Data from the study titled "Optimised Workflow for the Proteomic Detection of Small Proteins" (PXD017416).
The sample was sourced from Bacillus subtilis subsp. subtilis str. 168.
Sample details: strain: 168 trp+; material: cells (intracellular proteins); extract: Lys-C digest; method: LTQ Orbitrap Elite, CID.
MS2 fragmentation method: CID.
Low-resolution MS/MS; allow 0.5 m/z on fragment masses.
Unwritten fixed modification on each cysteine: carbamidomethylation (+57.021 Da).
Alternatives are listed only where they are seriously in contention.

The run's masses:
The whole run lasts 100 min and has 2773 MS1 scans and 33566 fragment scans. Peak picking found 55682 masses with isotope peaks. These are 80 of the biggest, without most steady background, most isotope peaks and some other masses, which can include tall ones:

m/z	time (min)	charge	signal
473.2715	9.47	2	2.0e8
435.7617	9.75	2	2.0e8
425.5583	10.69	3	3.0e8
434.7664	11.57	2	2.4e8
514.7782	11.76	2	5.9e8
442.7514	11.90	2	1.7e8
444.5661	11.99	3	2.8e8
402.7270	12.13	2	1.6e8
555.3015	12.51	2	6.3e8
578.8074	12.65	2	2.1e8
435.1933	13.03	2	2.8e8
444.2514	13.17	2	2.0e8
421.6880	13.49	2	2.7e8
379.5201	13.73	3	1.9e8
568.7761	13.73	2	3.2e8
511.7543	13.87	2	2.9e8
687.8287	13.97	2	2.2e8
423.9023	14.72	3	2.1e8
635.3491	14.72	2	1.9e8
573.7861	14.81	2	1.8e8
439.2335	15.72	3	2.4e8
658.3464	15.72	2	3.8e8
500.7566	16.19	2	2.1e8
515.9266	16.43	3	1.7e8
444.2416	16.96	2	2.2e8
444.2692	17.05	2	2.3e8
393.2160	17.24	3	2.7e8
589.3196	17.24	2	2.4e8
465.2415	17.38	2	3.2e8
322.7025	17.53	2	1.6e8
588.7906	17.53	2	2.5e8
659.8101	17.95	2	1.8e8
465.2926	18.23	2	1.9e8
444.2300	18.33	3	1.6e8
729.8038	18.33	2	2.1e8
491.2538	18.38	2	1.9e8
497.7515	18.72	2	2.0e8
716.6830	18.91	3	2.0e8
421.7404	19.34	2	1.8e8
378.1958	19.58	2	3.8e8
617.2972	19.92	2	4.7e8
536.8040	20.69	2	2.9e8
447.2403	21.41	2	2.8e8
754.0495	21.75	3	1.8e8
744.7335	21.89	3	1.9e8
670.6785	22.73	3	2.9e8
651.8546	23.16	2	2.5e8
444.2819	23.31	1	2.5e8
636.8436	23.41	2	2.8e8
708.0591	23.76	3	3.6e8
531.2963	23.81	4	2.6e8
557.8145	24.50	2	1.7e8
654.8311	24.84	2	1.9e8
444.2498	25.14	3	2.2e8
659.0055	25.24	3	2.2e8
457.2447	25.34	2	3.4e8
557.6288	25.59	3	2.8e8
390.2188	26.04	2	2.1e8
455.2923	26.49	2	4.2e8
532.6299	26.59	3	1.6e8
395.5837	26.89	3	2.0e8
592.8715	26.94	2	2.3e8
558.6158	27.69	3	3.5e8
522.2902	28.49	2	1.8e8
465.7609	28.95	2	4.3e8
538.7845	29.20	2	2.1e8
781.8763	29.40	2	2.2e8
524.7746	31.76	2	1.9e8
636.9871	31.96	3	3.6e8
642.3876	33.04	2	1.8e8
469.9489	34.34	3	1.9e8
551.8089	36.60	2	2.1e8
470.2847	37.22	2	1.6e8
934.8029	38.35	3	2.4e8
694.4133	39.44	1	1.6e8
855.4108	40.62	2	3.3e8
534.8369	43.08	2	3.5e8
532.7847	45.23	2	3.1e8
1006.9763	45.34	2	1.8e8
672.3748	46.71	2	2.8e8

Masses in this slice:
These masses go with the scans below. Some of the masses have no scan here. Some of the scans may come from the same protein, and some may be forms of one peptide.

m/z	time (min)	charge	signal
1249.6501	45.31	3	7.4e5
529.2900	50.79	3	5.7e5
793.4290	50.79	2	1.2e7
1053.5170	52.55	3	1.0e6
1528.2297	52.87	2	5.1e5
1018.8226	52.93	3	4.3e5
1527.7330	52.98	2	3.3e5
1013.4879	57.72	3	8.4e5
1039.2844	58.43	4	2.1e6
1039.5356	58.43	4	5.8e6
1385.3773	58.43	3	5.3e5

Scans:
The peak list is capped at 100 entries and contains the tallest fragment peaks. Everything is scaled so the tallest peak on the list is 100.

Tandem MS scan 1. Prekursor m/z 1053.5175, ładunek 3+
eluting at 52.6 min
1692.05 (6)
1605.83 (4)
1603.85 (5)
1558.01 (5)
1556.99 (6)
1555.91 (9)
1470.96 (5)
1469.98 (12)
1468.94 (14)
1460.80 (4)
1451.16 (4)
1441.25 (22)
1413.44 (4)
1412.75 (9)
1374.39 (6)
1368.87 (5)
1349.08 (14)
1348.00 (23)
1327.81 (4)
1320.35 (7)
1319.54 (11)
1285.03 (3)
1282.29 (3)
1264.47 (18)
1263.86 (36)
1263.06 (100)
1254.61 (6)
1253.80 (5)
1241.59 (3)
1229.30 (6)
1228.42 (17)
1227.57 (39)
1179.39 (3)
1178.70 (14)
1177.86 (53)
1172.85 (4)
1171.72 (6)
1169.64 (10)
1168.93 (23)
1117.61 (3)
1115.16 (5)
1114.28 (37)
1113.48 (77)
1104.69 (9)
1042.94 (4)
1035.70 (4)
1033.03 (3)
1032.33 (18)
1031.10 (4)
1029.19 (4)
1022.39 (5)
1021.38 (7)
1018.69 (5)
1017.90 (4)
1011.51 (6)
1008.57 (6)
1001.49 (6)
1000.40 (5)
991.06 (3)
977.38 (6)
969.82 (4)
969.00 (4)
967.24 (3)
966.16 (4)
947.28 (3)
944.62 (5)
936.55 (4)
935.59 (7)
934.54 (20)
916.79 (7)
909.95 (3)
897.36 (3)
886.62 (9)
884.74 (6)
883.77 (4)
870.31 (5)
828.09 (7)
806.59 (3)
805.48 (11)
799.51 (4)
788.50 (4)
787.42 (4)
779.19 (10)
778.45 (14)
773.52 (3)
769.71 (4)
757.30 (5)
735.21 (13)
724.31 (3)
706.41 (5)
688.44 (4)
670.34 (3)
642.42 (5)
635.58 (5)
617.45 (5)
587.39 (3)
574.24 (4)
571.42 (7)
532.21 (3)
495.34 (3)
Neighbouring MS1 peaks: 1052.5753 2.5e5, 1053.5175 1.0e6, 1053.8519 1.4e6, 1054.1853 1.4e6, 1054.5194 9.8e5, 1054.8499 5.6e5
Assignment: M[+15.9949]MGEGIAVEPSSGEIVSPAEGEVIQIFHTK [0.55]; MM[+15.9949]GEGIAVEPSSGEIVSPAEGEVIQIFHTK [0.45]
Same sequence; the site is what is uncertain.
Source protein: Phosphotransferase enzyme IIA component PtsA (ptsA, P50829)
Marked peaks for the leading candidate: y6 at 773.52 | y7 at 886.62 | y10 at 1171.72 | y13 at 1468.94 | y13++ at 735.21 | y14 at 1555.91 | y14++ at 778.45 | y15++ at 828.09 | y16++ at 884.74 | y21++ at 1113.48 | y22++ at 1177.86 | y23++ at 1227.57 | y24++ at 1263.06 | y25++ at 1319.54 | y26++ at 1348.00 | b7 at 706.41 | b8 at 805.48 | b9 at 934.54 | b16 at 1603.85 | y22-H2O++ at 1168.93 | b8-H2O at 787.42 | b8 13C at 806.59 | b9 13C at 935.59 | y10 13C at 1172.85 | y13 13C at 1469.98 | y14 13C at 1556.99

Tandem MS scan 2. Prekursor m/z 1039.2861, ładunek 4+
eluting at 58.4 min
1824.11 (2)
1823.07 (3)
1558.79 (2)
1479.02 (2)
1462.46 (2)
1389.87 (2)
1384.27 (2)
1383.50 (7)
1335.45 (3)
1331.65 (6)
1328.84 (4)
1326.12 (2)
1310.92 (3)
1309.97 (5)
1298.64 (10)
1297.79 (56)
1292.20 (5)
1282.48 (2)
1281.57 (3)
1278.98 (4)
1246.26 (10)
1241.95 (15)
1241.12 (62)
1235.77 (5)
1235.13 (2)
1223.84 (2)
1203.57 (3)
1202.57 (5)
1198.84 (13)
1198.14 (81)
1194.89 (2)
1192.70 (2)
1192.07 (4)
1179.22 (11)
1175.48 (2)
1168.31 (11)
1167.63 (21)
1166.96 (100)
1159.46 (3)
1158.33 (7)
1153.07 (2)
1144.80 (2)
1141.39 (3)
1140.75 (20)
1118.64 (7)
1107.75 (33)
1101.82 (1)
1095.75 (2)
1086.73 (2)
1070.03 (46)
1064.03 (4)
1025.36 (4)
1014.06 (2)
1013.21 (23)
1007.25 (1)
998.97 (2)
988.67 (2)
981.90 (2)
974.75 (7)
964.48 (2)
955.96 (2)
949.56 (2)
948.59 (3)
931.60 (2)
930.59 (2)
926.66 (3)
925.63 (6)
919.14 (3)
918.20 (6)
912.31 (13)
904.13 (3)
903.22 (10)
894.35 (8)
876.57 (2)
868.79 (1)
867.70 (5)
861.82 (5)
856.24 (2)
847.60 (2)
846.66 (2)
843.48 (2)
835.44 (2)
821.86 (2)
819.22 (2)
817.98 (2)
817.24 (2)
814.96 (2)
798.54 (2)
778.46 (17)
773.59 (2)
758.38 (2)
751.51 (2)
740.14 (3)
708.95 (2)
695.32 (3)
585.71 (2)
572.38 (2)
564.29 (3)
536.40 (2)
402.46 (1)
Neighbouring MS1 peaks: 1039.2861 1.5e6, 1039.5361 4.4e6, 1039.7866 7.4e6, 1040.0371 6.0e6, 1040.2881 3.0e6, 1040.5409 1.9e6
Assignment: YTGLEGDVLGIDRFGASAPGETIINEYGFSVPNVVNRVK [0.99]
Source protein: Transketolase (tkt, P45694)
Marked peaks: y8 at 925.63 | y16++ at 918.20 | y21++ at 1166.96 | y21+++ at 778.46 | y25++ at 1309.97 | y26++ at 1383.50 | y28+++ at 1013.21 | y30+++ at 1070.03 | y32+++ at 1140.75 | y35+++ at 1241.12 | b5 at 564.29 | b8 at 835.44 | b9 at 948.59 | b11 at 1118.64 | b13++ at 695.32 | b18 at 1823.07 | b18++ at 912.31 | b9-H2O at 930.59 | b18-H2O++ at 903.22 | y8 13C at 926.66 | b9-H2O 13C at 931.60 | b9 13C at 949.56 | b18 13C at 1824.11

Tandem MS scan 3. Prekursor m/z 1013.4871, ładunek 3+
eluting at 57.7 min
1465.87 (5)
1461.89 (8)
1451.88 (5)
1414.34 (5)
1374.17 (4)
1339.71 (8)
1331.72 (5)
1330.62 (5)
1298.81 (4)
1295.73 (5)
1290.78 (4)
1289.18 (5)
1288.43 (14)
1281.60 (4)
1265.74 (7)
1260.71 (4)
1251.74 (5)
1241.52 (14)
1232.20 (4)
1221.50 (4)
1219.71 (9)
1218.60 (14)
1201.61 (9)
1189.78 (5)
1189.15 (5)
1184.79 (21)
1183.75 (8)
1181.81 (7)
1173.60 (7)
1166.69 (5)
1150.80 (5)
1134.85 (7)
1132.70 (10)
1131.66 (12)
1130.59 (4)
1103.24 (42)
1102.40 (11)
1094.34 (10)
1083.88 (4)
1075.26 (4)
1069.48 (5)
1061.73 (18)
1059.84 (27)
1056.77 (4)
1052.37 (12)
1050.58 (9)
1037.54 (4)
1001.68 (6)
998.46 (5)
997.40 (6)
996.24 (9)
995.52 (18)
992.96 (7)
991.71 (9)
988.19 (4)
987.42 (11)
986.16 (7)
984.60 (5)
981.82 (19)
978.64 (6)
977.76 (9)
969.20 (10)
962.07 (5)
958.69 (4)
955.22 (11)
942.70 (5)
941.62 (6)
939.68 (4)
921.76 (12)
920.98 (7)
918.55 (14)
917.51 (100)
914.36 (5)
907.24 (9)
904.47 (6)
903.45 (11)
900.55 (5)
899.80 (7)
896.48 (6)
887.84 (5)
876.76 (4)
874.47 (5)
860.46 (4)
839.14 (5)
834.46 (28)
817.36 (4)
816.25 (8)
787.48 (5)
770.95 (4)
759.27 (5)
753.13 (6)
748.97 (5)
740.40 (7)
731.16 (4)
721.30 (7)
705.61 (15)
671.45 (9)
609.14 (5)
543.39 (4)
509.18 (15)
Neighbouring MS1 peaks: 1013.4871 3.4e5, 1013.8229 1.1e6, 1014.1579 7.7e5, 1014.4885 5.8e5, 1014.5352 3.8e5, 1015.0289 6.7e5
Assignment: VTEEVIYSPADGTVMDLSDVPDPVFSQK [0.90]
Source protein: Phosphotransferase enzyme IIA component PtsA (ptsA, P50829)
Marked peaks: y4 at 509.18 | y6 at 705.61 | y8 at 917.51 | y10 at 1131.66 | y11 at 1218.60 | y12 at 1331.72 | y15++ at 839.14 | y20++ at 1059.84 | y21++ at 1103.24 | y22++ at 1184.79 | y23++ at 1241.52 | y24++ at 1290.78 | b6 at 671.45 | b7 at 834.46 | b20++ at 1061.73 | y11-NH3 at 1201.61 | y20-H2O++ at 1050.58 | b8-H2O at 903.45 | b8-H2O 13C at 904.47 | y8 13C at 918.55 | y10 13C at 1132.70 | y11 13C at 1219.71

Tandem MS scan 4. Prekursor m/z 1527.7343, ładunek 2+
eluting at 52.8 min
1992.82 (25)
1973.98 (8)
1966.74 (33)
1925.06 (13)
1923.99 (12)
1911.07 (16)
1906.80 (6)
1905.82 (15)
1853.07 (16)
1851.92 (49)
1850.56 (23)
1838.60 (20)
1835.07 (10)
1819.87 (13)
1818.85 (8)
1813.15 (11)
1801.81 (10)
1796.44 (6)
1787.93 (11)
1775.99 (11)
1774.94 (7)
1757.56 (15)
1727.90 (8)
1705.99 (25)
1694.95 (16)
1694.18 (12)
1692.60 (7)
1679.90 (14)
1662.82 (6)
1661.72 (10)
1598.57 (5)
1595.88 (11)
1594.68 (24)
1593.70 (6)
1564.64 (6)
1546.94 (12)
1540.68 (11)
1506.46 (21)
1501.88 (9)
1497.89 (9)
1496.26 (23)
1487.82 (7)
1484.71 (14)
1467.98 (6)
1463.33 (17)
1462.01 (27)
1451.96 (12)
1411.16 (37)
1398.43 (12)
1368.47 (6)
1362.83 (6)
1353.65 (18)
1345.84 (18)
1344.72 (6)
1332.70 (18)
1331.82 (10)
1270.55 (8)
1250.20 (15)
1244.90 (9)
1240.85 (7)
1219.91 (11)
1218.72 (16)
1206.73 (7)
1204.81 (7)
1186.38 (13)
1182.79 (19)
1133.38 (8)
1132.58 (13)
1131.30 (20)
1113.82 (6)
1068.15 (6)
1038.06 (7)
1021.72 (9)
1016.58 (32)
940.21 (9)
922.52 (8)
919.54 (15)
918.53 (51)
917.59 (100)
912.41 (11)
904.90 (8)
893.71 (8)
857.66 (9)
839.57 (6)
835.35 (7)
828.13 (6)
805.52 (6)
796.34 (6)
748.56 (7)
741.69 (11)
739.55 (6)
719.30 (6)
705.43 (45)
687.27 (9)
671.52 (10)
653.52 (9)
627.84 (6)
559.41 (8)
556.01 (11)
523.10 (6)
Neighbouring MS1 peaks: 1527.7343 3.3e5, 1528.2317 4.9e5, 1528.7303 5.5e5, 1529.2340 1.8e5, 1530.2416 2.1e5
Relative to scan 3, this peptide measures about 16.01 Da heavier. Shared peaks include scan 3's b6, y6, y8, y11 and y12.
Assignment: VTEEVIYSPADGTVM[+15.9949]DLSDVPDPVFSQK [0.90]
Source protein: Phosphotransferase enzyme IIA component PtsA (ptsA, P50829)
Marked peaks: y6 at 705.43 | y8 at 917.59 | y9 at 1016.58 | y11 at 1218.72 | y12 at 1331.82 | y14 at 1593.70 | b6 at 671.52 | b11 at 1204.81 | b13 at 1362.83 | b18 at 1923.99 | b6-H2O at 653.52 | b13-H2O at 1344.72 | b17-H2O at 1818.85 | b18-H2O at 1905.82 | y8 13C at 918.53 | y11 13C at 1219.91 | b18-H2O 13C at 1906.80 | b18 13C at 1925.06

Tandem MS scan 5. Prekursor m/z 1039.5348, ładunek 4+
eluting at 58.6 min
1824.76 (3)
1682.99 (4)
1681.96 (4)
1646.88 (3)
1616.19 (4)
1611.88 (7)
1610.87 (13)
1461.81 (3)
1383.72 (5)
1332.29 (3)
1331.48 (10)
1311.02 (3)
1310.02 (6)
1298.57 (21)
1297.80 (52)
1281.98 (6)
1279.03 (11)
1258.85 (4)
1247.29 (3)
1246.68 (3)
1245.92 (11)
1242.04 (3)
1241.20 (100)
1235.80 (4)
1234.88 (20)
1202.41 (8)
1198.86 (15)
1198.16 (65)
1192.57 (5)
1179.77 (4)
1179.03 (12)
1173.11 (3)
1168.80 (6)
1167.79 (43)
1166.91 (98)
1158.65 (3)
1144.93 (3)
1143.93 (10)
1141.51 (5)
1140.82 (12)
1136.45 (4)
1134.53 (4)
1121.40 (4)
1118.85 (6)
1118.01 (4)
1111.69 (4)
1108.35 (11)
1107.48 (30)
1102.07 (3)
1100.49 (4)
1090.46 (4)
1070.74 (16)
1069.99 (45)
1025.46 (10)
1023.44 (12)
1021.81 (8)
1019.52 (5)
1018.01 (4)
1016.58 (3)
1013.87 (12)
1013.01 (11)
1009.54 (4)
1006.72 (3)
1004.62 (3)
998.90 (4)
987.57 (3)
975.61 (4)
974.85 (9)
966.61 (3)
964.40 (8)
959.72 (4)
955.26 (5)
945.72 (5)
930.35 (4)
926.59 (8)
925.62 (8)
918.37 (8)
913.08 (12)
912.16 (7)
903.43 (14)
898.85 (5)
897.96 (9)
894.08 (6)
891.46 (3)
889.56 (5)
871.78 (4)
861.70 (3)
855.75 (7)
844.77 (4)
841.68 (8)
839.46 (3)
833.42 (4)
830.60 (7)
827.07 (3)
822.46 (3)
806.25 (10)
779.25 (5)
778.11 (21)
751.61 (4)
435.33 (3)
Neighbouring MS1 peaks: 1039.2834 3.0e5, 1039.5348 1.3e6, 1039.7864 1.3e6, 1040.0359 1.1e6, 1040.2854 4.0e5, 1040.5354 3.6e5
Relative to scan 2, this peptide measures about 0.99 Da heavier. Shared peaks include scan 2's y8, y21++, y26++, y30+++, y32+++ and y35+++.
Assignment: YTGLEGDVLGIDRFGASAPGETIIN[+0.9840]EYGFSVPNVVNRVK [0.50]; YTGLEGDVLGIDRFGASAPGETIINEYGFSVPNVVNRVK isolated at M+1 [0.25]
Either deamidation, or the instrument picked a heavier isotope.
Source protein: Transketolase (tkt, P45694), if the peptide is right
Marked peaks for the leading candidate: y8 at 925.62 | y10 at 1111.69 | y11 at 1258.85 | y18++ at 1025.46 | y21++ at 1166.91 | y23++ at 1245.92 | y26++ at 1383.72 | y30+++ at 1069.99 | y31+++ at 1107.48 | y32+++ at 1140.82 | y33+++ at 1179.03 | y34+++ at 1198.16 | y35+++ at 1241.20 | y36+++ at 1279.03 | y37+++ at 1297.80 | b4 at 435.33 | b10-H2O at 987.57 | b16-H2O at 1646.88 | y27+++ or y17++ at 974.85

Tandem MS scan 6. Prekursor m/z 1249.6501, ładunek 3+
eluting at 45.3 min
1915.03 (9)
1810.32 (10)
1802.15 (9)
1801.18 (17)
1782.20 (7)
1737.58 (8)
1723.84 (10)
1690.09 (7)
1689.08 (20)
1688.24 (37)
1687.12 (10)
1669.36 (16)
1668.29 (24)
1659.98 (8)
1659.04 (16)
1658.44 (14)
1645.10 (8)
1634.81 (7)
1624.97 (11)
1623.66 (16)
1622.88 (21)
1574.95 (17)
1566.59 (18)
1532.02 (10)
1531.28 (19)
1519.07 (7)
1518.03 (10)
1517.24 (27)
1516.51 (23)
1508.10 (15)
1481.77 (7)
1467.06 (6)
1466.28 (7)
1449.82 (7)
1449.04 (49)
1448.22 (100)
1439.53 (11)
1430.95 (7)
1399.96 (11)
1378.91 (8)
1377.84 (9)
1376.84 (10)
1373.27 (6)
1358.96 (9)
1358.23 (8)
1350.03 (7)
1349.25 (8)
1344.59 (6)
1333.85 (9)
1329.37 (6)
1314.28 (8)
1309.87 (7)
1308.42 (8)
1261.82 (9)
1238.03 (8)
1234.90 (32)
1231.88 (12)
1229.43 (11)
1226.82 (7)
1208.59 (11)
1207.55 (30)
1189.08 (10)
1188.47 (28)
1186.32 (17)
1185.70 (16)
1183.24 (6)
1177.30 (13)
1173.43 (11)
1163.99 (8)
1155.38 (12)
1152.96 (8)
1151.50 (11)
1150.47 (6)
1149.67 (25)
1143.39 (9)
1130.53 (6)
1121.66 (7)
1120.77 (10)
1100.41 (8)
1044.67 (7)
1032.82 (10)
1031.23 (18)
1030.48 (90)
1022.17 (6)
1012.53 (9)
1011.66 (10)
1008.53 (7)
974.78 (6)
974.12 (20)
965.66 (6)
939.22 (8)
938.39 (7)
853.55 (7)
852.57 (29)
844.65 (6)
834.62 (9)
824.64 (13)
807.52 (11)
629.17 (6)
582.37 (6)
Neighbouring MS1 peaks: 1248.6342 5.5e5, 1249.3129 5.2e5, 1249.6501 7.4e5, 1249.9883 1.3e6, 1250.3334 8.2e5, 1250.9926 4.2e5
Assignment: LAVQSTDHPTALVLTRQ[+0.9840]NLPTIDQTSEEALAGVEK [0.60]; LAVQSTDHPTALVLTRQN[+0.9840]LPTIDQTSEEALAGVEK [0.35]
Same sequence; the site is what is uncertain.
Source protein: Transketolase (tkt, P45694)
Marked peaks for the leading candidate: y10 at 1032.82 | y12 at 1261.82 | y13 at 1376.84 | y16 at 1688.24 | y16++ at 844.65 | y18 at 1915.03 | y21++ at 1151.50 | y22++ at 1207.55 | y26++ at 1399.96 | y27++ at 1448.22 | y28++ at 1517.24 | y30++ at 1624.97 | y33++ at 1782.20 | b8 at 852.57 | b12 at 1234.90 | b13 at 1333.85 | b18++ at 974.12 | b19++ at 1030.48 | b22++ at 1186.32 | b29++ at 1566.59 | b31++ at 1658.44 | b8-H2O at 834.62 | b21-H2O++ at 1120.77 | a8 at 824.64 | b32++ or b16-NH3 at 1687.12 | y17 or b34++ at 1801.18 | b8 13C at 853.55 | y13 13C at 1377.84 | y16 13C at 1689.08

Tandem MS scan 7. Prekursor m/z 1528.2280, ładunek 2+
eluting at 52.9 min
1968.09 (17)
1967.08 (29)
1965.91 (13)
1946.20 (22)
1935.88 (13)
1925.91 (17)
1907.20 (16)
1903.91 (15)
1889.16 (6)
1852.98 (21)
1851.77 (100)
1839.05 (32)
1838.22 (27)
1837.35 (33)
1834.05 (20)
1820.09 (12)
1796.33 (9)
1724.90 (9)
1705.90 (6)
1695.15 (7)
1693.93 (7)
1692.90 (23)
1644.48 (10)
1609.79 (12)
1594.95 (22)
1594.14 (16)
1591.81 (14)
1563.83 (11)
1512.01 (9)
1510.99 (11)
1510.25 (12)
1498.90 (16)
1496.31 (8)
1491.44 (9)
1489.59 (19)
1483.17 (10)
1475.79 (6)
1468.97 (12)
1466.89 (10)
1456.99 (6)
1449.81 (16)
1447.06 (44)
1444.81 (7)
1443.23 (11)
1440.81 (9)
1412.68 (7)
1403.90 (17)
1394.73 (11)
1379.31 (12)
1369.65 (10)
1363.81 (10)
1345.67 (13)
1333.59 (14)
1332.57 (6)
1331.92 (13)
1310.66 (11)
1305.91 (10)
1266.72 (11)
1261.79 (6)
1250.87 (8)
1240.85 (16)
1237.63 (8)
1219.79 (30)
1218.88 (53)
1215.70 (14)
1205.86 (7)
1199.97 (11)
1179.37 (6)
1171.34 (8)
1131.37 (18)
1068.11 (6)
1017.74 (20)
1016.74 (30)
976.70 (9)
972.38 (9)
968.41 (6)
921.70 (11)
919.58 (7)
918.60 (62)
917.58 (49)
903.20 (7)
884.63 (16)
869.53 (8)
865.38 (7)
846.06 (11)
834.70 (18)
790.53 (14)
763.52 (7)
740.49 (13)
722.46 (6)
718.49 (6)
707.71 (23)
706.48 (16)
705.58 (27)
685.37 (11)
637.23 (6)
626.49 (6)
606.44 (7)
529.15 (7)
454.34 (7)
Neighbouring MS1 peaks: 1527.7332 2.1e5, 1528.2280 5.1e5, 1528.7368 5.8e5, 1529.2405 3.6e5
Assignment: VTEEVIYSPADGTVM[+15.9949]DLSDVPDPVFSQK isolated at M+1 [0.85]
Source protein: Phosphotransferase enzyme IIA component PtsA (ptsA, P50829)
Marked peaks: y6 at 705.58 | y8 at 917.58 | y9 at 1016.74 | y11 at 1218.88 | y12 at 1331.92 | y13 at 1447.06 | y14 at 1594.14 | y15 at 1692.90 | y18 at 1965.91 | b7 at 834.70 | b8 at 921.70 | b12 at 1261.79 | y17-NH3 at 1834.05 | b16-H2O at 1705.90 | y6 13C at 706.48 | y9 13C at 1017.74 | y11 13C at 1219.79 | y15 13C at 1693.93

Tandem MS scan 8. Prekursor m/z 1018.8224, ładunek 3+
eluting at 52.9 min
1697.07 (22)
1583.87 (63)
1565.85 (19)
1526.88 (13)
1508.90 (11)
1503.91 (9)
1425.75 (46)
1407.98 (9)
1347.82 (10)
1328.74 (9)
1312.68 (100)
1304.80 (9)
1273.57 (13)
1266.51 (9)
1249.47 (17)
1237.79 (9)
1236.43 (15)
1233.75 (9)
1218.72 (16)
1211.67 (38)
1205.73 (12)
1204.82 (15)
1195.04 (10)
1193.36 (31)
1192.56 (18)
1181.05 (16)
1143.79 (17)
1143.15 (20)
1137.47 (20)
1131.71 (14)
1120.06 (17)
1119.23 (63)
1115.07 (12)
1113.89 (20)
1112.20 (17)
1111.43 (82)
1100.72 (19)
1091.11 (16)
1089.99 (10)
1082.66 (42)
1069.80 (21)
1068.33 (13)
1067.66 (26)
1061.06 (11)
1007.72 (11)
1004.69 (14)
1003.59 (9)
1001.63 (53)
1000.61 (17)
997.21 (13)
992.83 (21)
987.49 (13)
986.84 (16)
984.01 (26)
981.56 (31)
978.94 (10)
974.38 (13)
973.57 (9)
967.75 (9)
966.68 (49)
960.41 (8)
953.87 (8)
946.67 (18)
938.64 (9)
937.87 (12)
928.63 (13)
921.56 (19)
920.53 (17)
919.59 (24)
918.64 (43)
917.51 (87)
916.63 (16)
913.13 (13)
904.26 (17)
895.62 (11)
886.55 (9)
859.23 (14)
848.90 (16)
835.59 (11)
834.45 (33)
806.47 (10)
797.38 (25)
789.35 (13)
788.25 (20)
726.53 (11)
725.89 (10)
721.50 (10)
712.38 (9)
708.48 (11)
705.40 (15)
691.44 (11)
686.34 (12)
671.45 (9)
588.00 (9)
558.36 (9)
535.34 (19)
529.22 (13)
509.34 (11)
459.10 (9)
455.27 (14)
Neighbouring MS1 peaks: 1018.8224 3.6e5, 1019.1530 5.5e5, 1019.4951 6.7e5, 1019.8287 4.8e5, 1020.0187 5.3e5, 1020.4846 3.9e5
The same neutral mass as scan 4, at another charge and at about the same time. Recurring here: that scan's b6, y6, y8 and y11.
Assignment: VTEEVIYSPADGTVM[+15.9949]DLSDVPDPVFSQK [0.90]
Source protein: Phosphotransferase enzyme IIA component PtsA (ptsA, P50829)
Marked peaks: y4 at 509.34 | y6 at 705.40 | y8 at 917.51 | y10 at 1131.71 | y11 at 1218.72 | y14++ at 797.38 | y20++ at 1067.66 | y21++ at 1111.43 | y22++ at 1192.56 | y23++ at 1249.47 | b5 at 558.36 | b6 at 671.45 | b7 at 834.45 | b8 at 921.56 | b20++ at 1069.80 | b24++ at 1273.57 | b7 13C at 835.59 | y8 13C at 918.64

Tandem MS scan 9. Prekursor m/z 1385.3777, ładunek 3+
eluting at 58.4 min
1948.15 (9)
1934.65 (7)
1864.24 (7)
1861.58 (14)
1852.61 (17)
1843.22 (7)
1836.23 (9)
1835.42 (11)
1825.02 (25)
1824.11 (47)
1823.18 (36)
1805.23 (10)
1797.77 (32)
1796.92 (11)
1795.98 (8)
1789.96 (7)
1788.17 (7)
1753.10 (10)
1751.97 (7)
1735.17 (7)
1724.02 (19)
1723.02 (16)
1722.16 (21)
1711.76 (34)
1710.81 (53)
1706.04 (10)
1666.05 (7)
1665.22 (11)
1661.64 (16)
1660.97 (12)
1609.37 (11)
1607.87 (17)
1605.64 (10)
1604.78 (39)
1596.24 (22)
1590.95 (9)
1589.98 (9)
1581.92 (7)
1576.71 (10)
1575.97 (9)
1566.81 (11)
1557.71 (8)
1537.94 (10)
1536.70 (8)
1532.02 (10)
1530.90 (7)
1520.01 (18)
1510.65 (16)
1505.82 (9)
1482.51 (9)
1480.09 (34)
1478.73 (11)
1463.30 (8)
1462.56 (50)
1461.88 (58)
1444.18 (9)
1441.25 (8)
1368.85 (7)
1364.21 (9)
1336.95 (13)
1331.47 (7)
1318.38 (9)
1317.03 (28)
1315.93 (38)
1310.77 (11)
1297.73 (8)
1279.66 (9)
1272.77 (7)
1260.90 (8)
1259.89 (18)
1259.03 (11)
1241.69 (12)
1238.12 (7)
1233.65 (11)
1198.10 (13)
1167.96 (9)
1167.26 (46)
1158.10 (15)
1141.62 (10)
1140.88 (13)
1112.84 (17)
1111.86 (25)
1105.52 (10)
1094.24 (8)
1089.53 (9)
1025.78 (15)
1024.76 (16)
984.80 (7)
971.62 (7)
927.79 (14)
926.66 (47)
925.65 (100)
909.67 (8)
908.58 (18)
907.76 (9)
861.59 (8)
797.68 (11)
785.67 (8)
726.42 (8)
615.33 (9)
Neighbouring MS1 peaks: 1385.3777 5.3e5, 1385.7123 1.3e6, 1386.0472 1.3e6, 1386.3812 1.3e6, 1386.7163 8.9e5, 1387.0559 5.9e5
Assignment: YTGLEGDVLGIDRFGASAPGETIINEYGFSVPNVVNRVK [0.98]
Source protein: Transketolase (tkt, P45694)
Marked peaks: y8 at 925.65 | y9 at 1024.76 | y10 at 1111.86 | y11 at 1259.03 | y12 at 1315.93 | y14 at 1607.87 | y15 at 1722.16 | y15++ at 861.59 | y17 at 1948.15 | y34++ at 1795.98 | y34+++ at 1198.10 | b12 at 1233.65 | b15++ at 797.68 | b17 at 1751.97 | b18 at 1823.18 | y8-H2O at 907.76 | y14-H2O at 1589.98 | a17 at 1724.02 | y8 13C at 926.66 | y10 13C at 1112.84 | y12 13C at 1317.03 | y14-H2O 13C at 1590.95 | y15 13C at 1723.02 | b18 13C at 1824.11

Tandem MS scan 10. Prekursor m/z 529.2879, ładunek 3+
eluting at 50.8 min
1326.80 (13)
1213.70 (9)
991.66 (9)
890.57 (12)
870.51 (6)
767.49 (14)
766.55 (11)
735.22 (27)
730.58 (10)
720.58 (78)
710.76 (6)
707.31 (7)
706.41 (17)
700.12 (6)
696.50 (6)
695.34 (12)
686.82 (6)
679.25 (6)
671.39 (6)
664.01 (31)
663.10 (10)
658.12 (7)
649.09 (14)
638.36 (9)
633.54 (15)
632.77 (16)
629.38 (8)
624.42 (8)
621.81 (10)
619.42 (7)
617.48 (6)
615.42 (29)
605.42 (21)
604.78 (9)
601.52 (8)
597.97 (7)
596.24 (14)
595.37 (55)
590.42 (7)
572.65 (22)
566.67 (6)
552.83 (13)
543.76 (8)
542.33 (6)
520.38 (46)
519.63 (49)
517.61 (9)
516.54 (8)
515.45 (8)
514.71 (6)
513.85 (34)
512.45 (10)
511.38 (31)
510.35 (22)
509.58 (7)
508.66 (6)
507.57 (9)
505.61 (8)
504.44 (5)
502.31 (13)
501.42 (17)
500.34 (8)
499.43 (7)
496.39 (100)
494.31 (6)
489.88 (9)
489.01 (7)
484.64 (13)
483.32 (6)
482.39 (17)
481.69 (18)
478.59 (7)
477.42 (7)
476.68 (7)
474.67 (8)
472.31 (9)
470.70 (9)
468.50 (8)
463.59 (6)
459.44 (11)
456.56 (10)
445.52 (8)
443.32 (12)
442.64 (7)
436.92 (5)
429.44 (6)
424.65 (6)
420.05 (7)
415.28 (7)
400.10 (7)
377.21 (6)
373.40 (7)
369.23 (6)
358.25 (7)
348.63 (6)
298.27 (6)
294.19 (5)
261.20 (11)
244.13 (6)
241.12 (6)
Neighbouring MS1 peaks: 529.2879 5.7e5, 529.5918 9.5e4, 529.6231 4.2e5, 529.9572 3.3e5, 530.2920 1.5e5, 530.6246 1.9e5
Assignment: VGDPLITCDLELIK [0.99]
Source protein: Phosphotransferase enzyme IIA component PtsA (ptsA, P50829)
Marked peaks: y3 at 373.40 | y5 at 615.42 | y6 at 730.58 | y7 at 890.57 | y8 at 991.66 | y8++ at 496.39 | y9++ at 552.83 | y11++ at 658.12 | b4 at 369.23 | b5 at 482.39 | b6 at 595.37 | b11 at 1213.70 | b12 at 1326.80 | b12++ at 664.01 | b13++ at 720.58 | y11-H2O++ at 649.09 | a3 at 244.13 | b5 13C at 483.32 | b6 13C at 596.24

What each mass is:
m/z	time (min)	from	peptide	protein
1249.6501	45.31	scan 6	LAVQSTDHPTALVLTRQ[+0.9840]NLPTIDQTSEEALAGVEK (site uncertain)	tkt
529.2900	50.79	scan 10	VGDPLITCDLELIK	ptsA
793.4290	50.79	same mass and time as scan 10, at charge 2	VGDPLITCDLELIK	ptsA
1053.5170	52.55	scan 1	M[+15.9949]MGEGIAVEPSSGEIVSPAEGEVIQIFHTK (site uncertain)	ptsA
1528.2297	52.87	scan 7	VTEEVIYSPADGTVM[+15.9949]DLSDVPDPVFSQK isolated at M+1	ptsA
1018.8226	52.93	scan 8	VTEEVIYSPADGTVM[+15.9949]DLSDVPDPVFSQK	ptsA
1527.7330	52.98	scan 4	VTEEVIYSPADGTVM[+15.9949]DLSDVPDPVFSQK	ptsA
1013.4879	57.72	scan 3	VTEEVIYSPADGTVMDLSDVPDPVFSQK	ptsA
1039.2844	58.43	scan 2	YTGLEGDVLGIDRFGASAPGETIINEYGFSVPNVVNRVK	tkt
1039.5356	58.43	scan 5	YTGLEGDVLGIDRFGASAPGETIIN[+0.9840]EYGFSVPNVVNRVK (uncertain)	tkt, if the peptide is right
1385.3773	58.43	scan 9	YTGLEGDVLGIDRFGASAPGETIINEYGFSVPNVVNRVK	tkt

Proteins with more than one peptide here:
- Scans 1, 3, 4, 7, 8 and 10: 3 peptides of Phosphotransferase enzyme IIA component PtsA (ptsA, P50829). These scans cover residues 15-72 and 113-126 of its 168 residues.
- Scans 2, 6 and 9: 2 peptides of Transketolase (tkt, P45694). These scans cover residues 505-539 and 624-662 of its 667 residues. Scan 5 may belong here too.